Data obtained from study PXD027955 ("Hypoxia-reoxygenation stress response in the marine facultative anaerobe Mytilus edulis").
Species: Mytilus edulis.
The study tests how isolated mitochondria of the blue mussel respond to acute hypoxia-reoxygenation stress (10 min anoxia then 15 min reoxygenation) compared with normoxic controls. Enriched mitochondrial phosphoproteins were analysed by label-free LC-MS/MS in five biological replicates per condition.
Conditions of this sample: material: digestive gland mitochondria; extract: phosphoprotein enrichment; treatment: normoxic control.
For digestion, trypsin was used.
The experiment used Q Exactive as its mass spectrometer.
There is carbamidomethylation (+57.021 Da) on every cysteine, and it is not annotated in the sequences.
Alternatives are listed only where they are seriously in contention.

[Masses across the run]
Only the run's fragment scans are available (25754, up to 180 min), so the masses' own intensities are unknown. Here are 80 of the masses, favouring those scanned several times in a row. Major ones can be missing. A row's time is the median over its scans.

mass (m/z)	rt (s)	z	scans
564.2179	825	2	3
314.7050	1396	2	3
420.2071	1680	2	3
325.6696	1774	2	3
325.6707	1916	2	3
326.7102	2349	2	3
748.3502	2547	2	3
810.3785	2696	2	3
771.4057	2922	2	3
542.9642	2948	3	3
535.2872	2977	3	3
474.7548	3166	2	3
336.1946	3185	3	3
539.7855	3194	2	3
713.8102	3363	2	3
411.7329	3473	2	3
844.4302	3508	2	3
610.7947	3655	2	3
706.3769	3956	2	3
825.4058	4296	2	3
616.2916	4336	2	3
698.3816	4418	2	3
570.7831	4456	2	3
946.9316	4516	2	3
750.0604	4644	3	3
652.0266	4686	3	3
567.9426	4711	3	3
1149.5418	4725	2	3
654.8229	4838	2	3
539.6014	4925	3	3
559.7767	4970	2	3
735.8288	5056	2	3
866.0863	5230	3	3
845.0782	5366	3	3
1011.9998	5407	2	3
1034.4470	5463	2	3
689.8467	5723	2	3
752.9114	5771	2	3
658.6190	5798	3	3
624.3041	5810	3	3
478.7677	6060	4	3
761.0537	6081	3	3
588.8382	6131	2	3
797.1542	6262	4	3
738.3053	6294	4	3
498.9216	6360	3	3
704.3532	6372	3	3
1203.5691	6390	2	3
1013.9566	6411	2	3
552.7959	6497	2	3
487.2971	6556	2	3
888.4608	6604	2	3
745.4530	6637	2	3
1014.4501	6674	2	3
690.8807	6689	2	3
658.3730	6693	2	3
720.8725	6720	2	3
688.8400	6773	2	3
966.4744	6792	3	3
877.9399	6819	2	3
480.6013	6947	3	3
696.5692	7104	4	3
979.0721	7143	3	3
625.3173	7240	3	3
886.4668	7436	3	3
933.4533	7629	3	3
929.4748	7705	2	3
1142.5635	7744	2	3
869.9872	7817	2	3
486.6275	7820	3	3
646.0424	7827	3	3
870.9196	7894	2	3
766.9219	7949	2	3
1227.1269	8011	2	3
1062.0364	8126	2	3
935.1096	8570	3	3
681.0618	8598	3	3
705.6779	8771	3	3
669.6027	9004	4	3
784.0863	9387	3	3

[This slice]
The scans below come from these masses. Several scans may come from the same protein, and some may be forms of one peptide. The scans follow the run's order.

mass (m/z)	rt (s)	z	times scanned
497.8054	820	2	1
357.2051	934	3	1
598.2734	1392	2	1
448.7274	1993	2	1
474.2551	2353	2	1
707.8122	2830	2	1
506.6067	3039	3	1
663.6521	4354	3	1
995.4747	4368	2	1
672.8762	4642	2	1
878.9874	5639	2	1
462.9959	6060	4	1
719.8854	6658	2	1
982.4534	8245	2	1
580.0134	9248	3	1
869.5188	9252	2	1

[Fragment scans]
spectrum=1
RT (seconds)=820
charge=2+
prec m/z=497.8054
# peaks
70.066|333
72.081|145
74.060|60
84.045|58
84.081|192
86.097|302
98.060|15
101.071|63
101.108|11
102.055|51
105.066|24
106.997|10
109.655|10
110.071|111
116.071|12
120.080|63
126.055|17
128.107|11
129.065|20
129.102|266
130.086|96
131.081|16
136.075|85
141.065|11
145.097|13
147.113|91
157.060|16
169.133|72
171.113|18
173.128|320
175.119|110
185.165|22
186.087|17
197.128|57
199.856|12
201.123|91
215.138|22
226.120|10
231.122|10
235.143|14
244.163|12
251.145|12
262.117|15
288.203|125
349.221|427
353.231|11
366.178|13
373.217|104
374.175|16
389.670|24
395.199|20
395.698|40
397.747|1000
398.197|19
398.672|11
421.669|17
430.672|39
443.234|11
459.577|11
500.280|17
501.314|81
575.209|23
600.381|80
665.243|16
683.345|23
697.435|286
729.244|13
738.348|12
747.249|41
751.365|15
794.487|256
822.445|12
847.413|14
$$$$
Peak labels: 70.066: immonium P; 72.081: immonium V; 74.060: a1; 84.081: immonium K-NH3; 101.108: immonium K; 169.133: int VP-CO; 173.128: a2; 175.119: y1; 197.128: int VP; 201.123: b2; 349.221: y6^2+; 373.217: y3; 397.747: y7^2+; 501.314: y4; 600.381: y5; 697.435: y6; 794.487: y7
First choice: TVPPVKPTR, 99%

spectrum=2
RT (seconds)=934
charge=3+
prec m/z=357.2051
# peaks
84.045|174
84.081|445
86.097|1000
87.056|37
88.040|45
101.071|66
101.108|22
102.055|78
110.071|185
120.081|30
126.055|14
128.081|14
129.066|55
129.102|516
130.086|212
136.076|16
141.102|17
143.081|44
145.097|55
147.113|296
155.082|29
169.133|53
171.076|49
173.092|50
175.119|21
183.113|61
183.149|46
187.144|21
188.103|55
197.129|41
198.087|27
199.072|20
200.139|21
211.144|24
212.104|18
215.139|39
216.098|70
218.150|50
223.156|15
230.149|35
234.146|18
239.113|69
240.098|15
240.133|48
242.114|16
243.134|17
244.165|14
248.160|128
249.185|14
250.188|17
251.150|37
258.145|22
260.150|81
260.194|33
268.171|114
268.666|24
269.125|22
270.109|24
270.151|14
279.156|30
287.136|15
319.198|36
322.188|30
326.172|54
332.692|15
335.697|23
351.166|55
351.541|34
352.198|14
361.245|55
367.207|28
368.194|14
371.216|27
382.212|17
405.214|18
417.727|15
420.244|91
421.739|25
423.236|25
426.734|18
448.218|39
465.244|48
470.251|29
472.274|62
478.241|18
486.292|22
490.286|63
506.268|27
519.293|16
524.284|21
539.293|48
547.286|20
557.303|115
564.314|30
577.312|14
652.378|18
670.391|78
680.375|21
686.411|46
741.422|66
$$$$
Peak labels: 84.081: immonium K-NH3; 86.097: immonium L/I; 87.056: immonium N; 101.108: immonium K; 110.071: immonium H; 129.102: y1-H2O; 130.086: y1-NH3; 147.113: y1; 200.139: a2; 218.150: y2; 269.125: int NTA-H2O; 270.151: y5-H2O^2+; 279.156: y5^2+; 287.136: int NTA; 319.198: y3; 322.188: int ALH; 335.697: y6^2+; 352.198: int LHT; 371.216: y7^2+; 382.212: b4-H2O; 417.727: b8-H2O^2+; 420.244: y4; 421.739: y8^2+; 423.236: int TALH; 426.734: b8^2+; 470.251: y9-NH3^2+; 539.293: y5-H2O; 557.303: y5; 652.378: y6-H2O; 670.391: y6; 741.422: y7
First choice: INTALHTTAK, 99%

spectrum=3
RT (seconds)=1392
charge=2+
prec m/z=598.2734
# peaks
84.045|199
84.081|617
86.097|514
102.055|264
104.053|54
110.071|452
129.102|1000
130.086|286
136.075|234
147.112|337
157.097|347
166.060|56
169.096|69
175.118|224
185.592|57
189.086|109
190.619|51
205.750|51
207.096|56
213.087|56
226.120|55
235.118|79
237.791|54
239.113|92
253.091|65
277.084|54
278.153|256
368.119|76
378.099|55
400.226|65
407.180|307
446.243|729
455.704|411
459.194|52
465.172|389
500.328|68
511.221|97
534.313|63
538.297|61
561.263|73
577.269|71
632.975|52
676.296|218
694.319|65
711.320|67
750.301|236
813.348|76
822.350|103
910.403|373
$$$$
Peak labels: 84.045: immonium E-H2O; 84.081: immonium K-NH3; 102.055: immonium E; 104.053: immonium M; 110.071: immonium H; 129.102: a2; 130.086: y1-NH3; 147.112: y1; 157.097: b2; 169.096: int PA; 213.087: int DP; 235.118: int PH; 253.091: int HD; 278.153: y2; 368.119: int HDD; 407.180: y7^2+; 446.243: y4; 455.704: y8^2+; 465.172: int PHDD; 511.221: y9-H2O^2+; 561.263: y5; 676.296: y6; 750.301: b7; 813.348: y7; 910.403: y8
First choice: GVEPHDDPAMK, 99%

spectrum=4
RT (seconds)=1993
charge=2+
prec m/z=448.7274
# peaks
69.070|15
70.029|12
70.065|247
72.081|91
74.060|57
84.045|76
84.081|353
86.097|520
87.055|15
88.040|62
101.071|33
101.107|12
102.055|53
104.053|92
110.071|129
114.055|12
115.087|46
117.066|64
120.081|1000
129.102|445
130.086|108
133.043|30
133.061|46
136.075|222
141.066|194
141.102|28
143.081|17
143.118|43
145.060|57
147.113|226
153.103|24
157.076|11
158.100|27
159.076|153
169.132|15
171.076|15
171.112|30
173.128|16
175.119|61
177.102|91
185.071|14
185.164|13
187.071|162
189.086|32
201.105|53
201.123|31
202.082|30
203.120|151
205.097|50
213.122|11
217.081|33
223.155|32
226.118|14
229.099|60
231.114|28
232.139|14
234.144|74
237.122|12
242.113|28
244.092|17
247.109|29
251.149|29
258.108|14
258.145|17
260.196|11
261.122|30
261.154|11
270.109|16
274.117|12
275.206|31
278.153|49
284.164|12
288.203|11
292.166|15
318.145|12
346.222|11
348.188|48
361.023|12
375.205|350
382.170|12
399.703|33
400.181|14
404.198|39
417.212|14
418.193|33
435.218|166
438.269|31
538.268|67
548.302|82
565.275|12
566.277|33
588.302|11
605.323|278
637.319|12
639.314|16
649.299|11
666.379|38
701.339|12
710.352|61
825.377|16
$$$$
Peak labels: 84.081: immonium K-NH3; 86.097: immonium L/I; 87.055: immonium N; 101.107: immonium K; 117.066: a2; 120.081: immonium F; 129.102: y1-H2O; 130.086: y1-NH3; 145.060: b2; 147.113: y1; 234.144: y2; 258.145: int GIS; 274.117: b3-H2O; 348.188: y3; 375.205: int GFGI; 417.212: y4-H2O; 418.193: y4-NH3; 435.218: y4; 548.302: y5; 588.302: y6-NH3; 605.323: y6
First choice: SGFGISNSK, 99%

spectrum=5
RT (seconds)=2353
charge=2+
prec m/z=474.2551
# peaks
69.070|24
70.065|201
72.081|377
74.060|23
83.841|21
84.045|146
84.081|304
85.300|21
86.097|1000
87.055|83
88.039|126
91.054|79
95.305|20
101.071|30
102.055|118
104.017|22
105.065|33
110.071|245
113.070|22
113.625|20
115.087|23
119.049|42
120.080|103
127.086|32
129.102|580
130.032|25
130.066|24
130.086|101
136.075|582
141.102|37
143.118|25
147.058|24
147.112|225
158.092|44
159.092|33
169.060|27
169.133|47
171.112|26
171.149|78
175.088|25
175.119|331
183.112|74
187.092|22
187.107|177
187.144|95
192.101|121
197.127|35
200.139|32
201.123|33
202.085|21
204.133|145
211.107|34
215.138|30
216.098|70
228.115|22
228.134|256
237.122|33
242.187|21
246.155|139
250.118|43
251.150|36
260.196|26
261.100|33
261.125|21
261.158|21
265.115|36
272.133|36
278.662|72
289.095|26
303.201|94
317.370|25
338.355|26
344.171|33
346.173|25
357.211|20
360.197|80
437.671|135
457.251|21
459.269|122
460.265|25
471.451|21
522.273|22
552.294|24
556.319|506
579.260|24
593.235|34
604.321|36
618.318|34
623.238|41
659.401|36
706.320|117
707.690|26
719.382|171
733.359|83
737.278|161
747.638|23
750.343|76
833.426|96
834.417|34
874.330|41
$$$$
Peak labels: 70.065: immonium P; 72.081: immonium V; 86.097: immonium L/I; 87.055: immonium N; 136.075: immonium Y; 143.118: int VA-CO; 158.092: y1-NH3; 169.133: int PV-CO; 171.112: int VA; 175.119: y1; 197.127: int PV; 200.139: a2; 211.107: b2-NH3; 228.134: b2; 261.125: int YP; 272.133: y2-NH3; 278.662: y5^2+; 360.197: y3; 459.269: y4; 556.319: y5; 719.382: y6; 833.426: y7
First choice: INYPVANR picked at isotope +1, 90%

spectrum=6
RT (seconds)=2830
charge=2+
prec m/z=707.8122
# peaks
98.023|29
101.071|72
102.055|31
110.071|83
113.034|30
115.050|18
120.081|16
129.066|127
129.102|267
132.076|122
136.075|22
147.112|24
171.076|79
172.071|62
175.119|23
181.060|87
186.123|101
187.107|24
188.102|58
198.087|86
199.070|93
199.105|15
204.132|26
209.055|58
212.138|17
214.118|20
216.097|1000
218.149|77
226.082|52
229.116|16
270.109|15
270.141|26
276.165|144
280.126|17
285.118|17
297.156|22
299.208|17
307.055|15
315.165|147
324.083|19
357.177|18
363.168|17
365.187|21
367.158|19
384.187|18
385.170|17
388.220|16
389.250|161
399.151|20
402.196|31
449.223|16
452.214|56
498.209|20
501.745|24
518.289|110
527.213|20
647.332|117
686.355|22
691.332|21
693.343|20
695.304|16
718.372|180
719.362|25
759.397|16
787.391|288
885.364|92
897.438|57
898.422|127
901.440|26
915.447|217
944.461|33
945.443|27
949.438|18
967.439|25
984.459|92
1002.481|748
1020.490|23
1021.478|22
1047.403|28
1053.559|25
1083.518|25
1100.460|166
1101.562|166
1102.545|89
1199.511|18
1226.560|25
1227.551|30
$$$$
Peak labels: 101.071: immonium Q; 102.055: y1-H2O; 186.123: int NV-CO; 187.107: int VS; 188.102: a2; 198.087: b2-H2O; 199.070: b2-NH3; 214.118: int NV; 216.097: b2; 276.165: y2; 297.156: b3-H2O; 315.165: b3; 384.187: b4-H2O; 385.170: b4-NH3; 389.250: y3; 402.196: b4; 498.209: y8-H2O^2+; 501.745: y9-H3PO4^2+; 518.289: y4; 647.332: y5; 718.372: y6; 787.391: y7-H3PO4; 885.364: y7; 915.447: y8-H3PO4; 1002.481: y9-H3PO4; 1100.460: y9; 1101.562: y10-H3PO4; 1199.511: y10
First choice: TNVSQS(+79.97)AEEIRT, 99%

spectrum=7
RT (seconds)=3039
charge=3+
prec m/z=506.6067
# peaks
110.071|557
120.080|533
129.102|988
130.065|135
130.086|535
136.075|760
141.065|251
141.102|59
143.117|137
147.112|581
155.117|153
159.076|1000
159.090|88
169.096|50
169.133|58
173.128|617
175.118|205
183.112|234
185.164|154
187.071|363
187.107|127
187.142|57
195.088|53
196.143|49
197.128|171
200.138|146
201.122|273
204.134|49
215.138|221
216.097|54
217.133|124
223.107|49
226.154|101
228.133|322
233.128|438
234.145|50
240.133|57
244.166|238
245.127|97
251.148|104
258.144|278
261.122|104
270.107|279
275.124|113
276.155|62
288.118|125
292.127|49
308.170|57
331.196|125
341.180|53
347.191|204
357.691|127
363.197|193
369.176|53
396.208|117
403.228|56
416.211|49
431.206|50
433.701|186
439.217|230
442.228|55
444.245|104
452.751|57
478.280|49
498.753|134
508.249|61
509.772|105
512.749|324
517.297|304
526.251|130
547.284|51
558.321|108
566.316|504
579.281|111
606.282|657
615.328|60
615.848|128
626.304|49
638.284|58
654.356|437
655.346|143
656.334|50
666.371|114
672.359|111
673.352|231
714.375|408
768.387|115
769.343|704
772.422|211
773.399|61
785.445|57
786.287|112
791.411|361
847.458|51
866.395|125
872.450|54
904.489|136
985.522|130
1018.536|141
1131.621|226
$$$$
Peak labels: 110.071: immonium H; 129.102: y1-H2O; 130.086: y1-NH3; 147.112: y1; 159.076: a2; 187.071: b2; 258.144: y2-H2O; 270.107: b3-H2O; 276.155: y2; 288.118: b3; 308.170: int HGI; 347.191: y3; 369.176: b4-H2O; 396.208: y7^2+; 444.245: y8-NH3^2+; 452.751: y8^2+; 509.772: y9^2+; 517.297: y5; 566.316: y10^2+; 615.848: y11^2+; 654.356: y6; 666.371: y12^2+; 773.399: y7-H2O; 791.411: y7; 904.489: y8; 1018.536: y9; 1131.621: y10
First choice: DATVLNIHHGIAEK, 99%

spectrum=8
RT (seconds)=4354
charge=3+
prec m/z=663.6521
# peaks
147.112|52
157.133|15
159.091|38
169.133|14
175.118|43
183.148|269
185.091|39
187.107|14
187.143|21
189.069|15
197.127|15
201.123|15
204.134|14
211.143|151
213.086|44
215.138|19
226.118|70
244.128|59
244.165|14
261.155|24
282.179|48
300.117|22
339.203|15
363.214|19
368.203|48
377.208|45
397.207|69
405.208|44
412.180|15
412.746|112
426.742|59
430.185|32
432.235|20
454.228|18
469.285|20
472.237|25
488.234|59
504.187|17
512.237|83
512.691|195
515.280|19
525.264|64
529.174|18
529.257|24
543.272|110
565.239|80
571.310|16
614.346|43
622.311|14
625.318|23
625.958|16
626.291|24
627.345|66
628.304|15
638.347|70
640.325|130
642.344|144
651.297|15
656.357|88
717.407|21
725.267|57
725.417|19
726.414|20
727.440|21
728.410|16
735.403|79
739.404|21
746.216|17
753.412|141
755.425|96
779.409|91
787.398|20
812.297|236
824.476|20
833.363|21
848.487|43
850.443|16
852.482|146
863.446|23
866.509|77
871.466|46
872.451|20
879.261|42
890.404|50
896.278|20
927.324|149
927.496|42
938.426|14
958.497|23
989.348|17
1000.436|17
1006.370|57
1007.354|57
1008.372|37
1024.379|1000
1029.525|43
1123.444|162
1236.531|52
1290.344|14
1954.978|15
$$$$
Peak labels: 147.112: y1; 169.133: int VP-CO; 183.148: a2; 185.091: int PD-CO; 197.127: int VP; 211.143: b2; 213.086: int PD; 244.128: y2-NH3; 261.155: y2; 282.179: int PLA; 300.117: int PDS; 368.203: b7-H2O^2+; 377.208: b7^2+; 397.207: int PLAD; 405.208: y4; 472.237: int DDKL; 504.187: y9-NH3^2+; 512.237: int PLADD; 512.691: y9^2+; 565.239: y5; 625.318: b6; 625.958: y17^3+; 626.291: y17^3+ isotope; 640.325: int PLADDK; 725.267: y6; 725.417: a7; 735.403: b7-H2O; 753.412: b7; 812.297: y7; 833.363: y15^2+; 848.487: b8-H2O; 927.324: y8; 938.426: y17^2+; 1006.370: y9-H2O; 1007.354: y9-NH3; 1024.379: y9; 1123.444: y10; 1236.531: y11
First choice: IPLADDKLVPDSCCGSNK, 99%

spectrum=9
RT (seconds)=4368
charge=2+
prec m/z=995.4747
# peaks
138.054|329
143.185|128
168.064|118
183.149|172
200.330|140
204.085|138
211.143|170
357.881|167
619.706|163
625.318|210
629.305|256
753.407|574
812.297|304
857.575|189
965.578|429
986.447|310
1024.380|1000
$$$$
Peak labels: 183.149: a2; 211.143: b2; 625.318: b6; 753.407: b7; 812.297: y7; 986.447: parent-NH3^2+; 1024.380: y9
First choice: IPLADDKLVPDSCCGSNK picked at isotope +1, 90%

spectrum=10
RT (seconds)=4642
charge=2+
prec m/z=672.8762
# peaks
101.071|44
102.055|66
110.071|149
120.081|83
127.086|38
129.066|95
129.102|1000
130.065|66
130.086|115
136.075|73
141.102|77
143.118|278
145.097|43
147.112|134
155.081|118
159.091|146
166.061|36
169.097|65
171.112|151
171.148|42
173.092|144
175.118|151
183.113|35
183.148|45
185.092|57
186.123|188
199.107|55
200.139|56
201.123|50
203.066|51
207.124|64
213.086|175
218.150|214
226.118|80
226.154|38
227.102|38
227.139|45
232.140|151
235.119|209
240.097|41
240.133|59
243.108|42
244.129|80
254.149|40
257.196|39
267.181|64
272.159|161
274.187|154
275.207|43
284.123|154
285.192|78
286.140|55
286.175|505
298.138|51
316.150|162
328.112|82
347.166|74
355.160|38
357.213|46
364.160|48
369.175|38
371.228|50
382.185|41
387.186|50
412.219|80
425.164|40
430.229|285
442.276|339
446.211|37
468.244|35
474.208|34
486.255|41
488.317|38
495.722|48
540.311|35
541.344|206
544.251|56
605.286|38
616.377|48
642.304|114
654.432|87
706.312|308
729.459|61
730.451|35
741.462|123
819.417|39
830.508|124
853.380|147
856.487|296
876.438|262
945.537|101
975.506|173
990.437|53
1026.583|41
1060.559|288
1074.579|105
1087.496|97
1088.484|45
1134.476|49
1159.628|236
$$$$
Peak labels: 101.071: immonium Q; 169.097: b2-NH3; 175.118: y1; 186.123: b2; 257.196: a3; 267.181: b3-H2O; 285.192: b3; 488.317: y4; 616.377: y5; 729.459: y6; 830.508: y7; 945.537: y8; 1060.559: y9; 1159.628: y10
First choice: GKVDDTLQTVLR, 90%
Further peaks fit a co-eluting peptide: TAVVVGTITDDVR, 2+, precursor 673.37. Ions: 173.092: b2; 272.159: b3; 274.187: y2; 371.228: b4; 605.286: y5; 819.417: y7; 876.438: y8; 975.506: y9; 1074.579: y10

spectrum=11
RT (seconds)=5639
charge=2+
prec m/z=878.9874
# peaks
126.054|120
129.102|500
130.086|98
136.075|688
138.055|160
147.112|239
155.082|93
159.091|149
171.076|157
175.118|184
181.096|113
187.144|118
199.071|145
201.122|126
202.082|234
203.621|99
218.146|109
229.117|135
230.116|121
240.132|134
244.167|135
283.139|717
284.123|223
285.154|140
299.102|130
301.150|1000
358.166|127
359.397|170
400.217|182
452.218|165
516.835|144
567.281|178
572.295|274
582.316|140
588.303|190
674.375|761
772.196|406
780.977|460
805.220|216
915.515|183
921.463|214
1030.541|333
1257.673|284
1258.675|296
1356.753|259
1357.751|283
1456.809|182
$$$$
Peak labels: 129.102: y1-H2O; 130.086: y1-NH3; 147.112: y1; 202.082: b2; 283.139: b3-H2O; 284.123: b3-NH3; 301.150: b3; 400.217: b4; 674.375: y6; 915.515: y8; 1030.541: y9; 1257.673: y11; 1258.675: y11 isotope; 1356.753: y12; 1357.751: y12 isotope
First choice: NSVVVNLDQIGQTQLK picked at isotope +1, 99%

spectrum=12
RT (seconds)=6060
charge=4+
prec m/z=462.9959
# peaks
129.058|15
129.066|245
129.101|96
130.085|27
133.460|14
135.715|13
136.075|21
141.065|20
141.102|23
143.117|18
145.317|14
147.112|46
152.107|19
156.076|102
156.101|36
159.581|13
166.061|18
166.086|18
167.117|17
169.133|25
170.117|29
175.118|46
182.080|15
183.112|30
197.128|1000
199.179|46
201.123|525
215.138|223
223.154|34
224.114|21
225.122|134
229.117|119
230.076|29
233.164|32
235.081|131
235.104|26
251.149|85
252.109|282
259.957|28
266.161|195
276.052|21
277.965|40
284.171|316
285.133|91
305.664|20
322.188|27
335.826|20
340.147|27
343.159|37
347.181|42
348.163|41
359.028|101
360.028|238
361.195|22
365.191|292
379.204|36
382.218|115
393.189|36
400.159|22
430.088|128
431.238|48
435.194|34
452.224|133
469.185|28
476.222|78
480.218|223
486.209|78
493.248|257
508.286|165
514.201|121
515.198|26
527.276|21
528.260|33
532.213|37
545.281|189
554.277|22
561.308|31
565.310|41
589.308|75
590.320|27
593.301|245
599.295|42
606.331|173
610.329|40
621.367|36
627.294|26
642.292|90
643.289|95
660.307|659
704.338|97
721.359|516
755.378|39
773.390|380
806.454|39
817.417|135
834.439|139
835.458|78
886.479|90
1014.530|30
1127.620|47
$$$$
Peak labels: 129.101: y1-H2O; 130.085: y1-NH3; 147.112: y1; 215.138: a2; 225.122: b2-H2O; 266.161: y2-H2O; 284.171: y2; 340.147: b3-H2O; 343.159: int DIN; 365.191: int INH; 379.204: int HLQ; 431.238: y3; 480.218: int DINH; 493.248: int NHLQ; 514.201: int DNFH; 528.260: y4-NH3; 545.281: y4; 642.292: y5-H2O; 643.289: y5-NH3; 660.307: y5; 704.338: b6-H2O; 755.378: y6-H2O; 773.390: y6; 817.417: b7-H2O; 886.479: y7; 1014.530: y8; 1127.620: y9
First choice: EIDINHLQIIDNFHK, 99%

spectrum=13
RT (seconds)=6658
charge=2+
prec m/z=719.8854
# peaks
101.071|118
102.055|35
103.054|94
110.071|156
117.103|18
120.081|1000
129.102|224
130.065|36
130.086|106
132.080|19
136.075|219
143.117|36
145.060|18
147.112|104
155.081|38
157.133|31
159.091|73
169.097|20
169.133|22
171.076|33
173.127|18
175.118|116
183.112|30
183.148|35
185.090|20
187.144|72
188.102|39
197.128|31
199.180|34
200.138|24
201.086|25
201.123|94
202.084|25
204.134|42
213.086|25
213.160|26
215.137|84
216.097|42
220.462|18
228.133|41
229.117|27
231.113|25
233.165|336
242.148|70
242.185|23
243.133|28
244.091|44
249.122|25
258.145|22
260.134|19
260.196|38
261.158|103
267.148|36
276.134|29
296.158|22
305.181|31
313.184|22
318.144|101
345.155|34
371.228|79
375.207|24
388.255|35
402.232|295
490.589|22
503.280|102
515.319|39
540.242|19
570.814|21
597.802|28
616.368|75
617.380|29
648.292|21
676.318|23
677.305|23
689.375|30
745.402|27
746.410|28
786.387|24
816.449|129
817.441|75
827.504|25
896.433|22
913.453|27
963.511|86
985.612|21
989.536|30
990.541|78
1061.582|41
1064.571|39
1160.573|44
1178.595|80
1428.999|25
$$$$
Peak labels: 101.071: immonium Q; 102.055: immonium E; 120.081: immonium F; 129.102: y1-H2O; 130.086: y1-NH3; 147.112: y1; 188.102: int NT-CO; 200.138: int IN-CO; 201.086: int AE; 201.123: int LD-CO; 215.137: int EL-CO; 216.097: int NT; 228.133: int IN; 229.117: int LD; 231.113: int TF-H2O; 233.165: a2; 242.148: int QL; 242.185: y2-H2O; 243.133: int EL; 244.091: int DQ; 249.122: int TF; 260.196: y2; 261.158: b2; 371.228: y3-NH3; 375.207: b3; 388.255: y3; 503.280: y4; 616.368: y5; 745.402: y6; 816.449: y7; 963.511: y8; 1064.571: y9; 1160.573: y10-H2O; 1178.595: y10
First choice: FINTFAELDQLK, 99%

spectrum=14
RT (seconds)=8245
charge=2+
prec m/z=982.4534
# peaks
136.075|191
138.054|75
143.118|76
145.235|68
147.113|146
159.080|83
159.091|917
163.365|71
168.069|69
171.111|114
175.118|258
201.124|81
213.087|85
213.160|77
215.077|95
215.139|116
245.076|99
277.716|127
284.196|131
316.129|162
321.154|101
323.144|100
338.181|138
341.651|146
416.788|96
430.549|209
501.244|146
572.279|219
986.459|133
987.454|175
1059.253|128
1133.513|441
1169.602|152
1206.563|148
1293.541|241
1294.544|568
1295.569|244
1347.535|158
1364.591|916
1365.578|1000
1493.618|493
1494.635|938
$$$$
Peak labels: 136.075: immonium Y; 143.118: a2; 159.091: immonium W; 171.111: b2; 175.118: y1; 284.196: b3; 316.129: int WE; 321.154: y2-NH3; 338.181: y2; 501.244: y3; 572.279: y4; 1133.513: y8; 1293.541: y9; 1294.544: y9 isotope; 1364.591: y10; 1493.618: y11
First choice: LGLWEACFNNWAYYR picked at isotope +1, 99%

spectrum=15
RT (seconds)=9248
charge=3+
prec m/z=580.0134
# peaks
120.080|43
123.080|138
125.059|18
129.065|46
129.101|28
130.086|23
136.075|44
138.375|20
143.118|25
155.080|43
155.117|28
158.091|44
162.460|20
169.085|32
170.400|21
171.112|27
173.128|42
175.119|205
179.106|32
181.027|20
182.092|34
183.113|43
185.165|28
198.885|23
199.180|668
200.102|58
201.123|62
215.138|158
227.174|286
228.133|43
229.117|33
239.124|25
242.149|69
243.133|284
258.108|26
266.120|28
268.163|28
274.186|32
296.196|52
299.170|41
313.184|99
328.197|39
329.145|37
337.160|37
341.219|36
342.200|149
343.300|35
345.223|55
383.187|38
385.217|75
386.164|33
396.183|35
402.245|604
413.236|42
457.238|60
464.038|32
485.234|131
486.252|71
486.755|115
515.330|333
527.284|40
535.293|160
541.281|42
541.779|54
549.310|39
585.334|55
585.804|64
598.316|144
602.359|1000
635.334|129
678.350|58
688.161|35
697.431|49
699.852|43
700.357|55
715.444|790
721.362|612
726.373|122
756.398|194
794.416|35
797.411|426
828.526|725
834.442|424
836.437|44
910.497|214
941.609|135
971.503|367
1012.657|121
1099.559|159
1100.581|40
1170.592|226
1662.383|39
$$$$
Peak labels: 129.065: b2; 143.118: int LG-CO; 158.091: y1-NH3; 171.112: int LG; 173.128: int LS-CO; 175.119: y1; 182.092: b3-H2O; 183.113: int LS-H2O; 200.102: b3; 201.123: int LS; 228.133: int LGG; 242.149: int LQ; 258.108: int GAE; 313.184: int LQA; 328.197: y3-NH3; 329.145: b4; 341.219: int VLQ; 345.223: y3; 385.217: y4-NH3; 386.164: b5; 402.245: y4; 457.238: a6; 485.234: b6; 515.330: y5; 585.334: y6-NH3; 598.316: b7; 602.359: y6; 697.431: y7-H2O; 715.444: y7; 726.373: b8; 797.411: b9; 828.526: y8; 910.497: b10; 941.609: y9; 1012.657: y10
First choice: AGAEGVLQAILLSLGGLR, 99%
Further peaks fit a co-eluting peptide: LILEVAQHLGENFVR, 3+, precursor 579.99. Ions: 227.174: b2; 274.186: y2; 535.293: y4; 721.362: y6; 834.442: y7; 971.503: y8; 1099.559: y9; 1170.592: y10

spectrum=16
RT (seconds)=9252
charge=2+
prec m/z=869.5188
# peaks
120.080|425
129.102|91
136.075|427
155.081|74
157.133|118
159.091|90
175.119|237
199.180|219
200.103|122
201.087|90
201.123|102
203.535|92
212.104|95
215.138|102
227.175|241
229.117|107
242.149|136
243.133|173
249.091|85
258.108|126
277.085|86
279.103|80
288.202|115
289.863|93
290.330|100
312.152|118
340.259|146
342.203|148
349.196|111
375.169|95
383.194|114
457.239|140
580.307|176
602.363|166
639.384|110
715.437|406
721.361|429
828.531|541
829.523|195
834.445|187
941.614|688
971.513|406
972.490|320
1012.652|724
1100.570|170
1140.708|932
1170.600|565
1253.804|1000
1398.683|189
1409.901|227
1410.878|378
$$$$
Same neutral mass as scan 15, at another charge and at about the same time. Recurring here: scan 15's b3, y1, y6, y7, y8, y9 and y10.
Peak labels: 175.119: y1; 199.180: int IL-CO; 200.103: b3; 201.087: int AE; 201.123: int LS; 227.175: int IL; 242.149: int LQ; 258.108: int GAE; 288.202: y2; 340.259: int ILL; 580.307: b7-H2O; 602.363: y6; 715.437: y7; 828.531: y8; 941.614: y9; 1012.652: y10; 1140.708: y11; 1253.804: y12; 1409.901: y14
First choice: AGAEGVLQAILLSLGGLR, 99%

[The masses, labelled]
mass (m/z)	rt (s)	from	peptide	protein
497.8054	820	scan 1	TVPPVKPTR	Uncharacterized protein (A0A8S3VHP3)
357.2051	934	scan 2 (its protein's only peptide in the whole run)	INTALHTTAK	EF-hand domain-containing protein (A0A8S3UX55) (rests on one peptide)
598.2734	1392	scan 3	GVEPHDDPAMK	CYFIP (A0A8S3QUP6)
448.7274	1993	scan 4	SGFGISNSK	Uncharacterized protein (A0A8S3S6K8)
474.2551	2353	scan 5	INYPVANR picked at isotope +1	CYFIP (A0A8S3QUP6)
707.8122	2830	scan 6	TNVSQS(+79.97)AEEIRT	Uncharacterized protein (A0A8S3VHP3)
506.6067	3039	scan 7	DATVLNIHHGIAEK	Uncharacterized protein (A0A8S3S6K8)
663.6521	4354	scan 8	IPLADDKLVPDSCCGSNK	Tetraspanin (A0A8S3UZA6)
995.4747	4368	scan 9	IPLADDKLVPDSCCGSNK picked at isotope +1	Tetraspanin (A0A8S3UZA6)
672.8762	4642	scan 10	GKVDDTLQTVLR	Tetraspanin (A0A8S3UZA6)
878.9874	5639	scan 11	NSVVVNLDQIGQTQLK picked at isotope +1	Uncharacterized protein (A0A8S3S6K8)
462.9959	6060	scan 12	EIDINHLQIIDNFHK	CYFIP (A0A8S3QUP6)
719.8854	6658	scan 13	FINTFAELDQLK	CYFIP (A0A8S3QUP6)
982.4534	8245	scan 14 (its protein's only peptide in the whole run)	LGLWEACFNNWAYYR picked at isotope +1	Uncharacterized protein (A0A8S3QAL6) (rests on one peptide)
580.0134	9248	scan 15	AGAEGVLQAILLSLGGLR	Uncharacterized protein (A0A8S3S6K8)
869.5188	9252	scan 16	AGAEGVLQAILLSLGGLR	Uncharacterized protein (A0A8S3S6K8)

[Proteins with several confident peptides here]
- Scans 1 and 6: 2 peptides of Uncharacterized protein (MEDL_67602, A0A8S3VHP3). These scans cover residues 121-129 and 214-225 of its 225 residues.
- Scans 3, 5, 12 and 13: 4 peptides of CYFIP (MEDL_13095, A0A8S3QUP6). These scans cover residues 561-572, 917-927, 975-989 and 1072-1079 of its 1597 residues.
- Scans 4, 7, 11, 15 and 16: 4 peptides of Uncharacterized protein (MEDL_27733, A0A8S3S6K8). These scans cover residues 137-150, 193-208, 316-324 and 417-434 of its 465 residues.
- Scans 8, 9 and 10: 2 peptides of Tetraspanin (MEDL_59649, A0A8S3UZA6). These scans cover residues 114-125 and 168-185 of its 254 residues.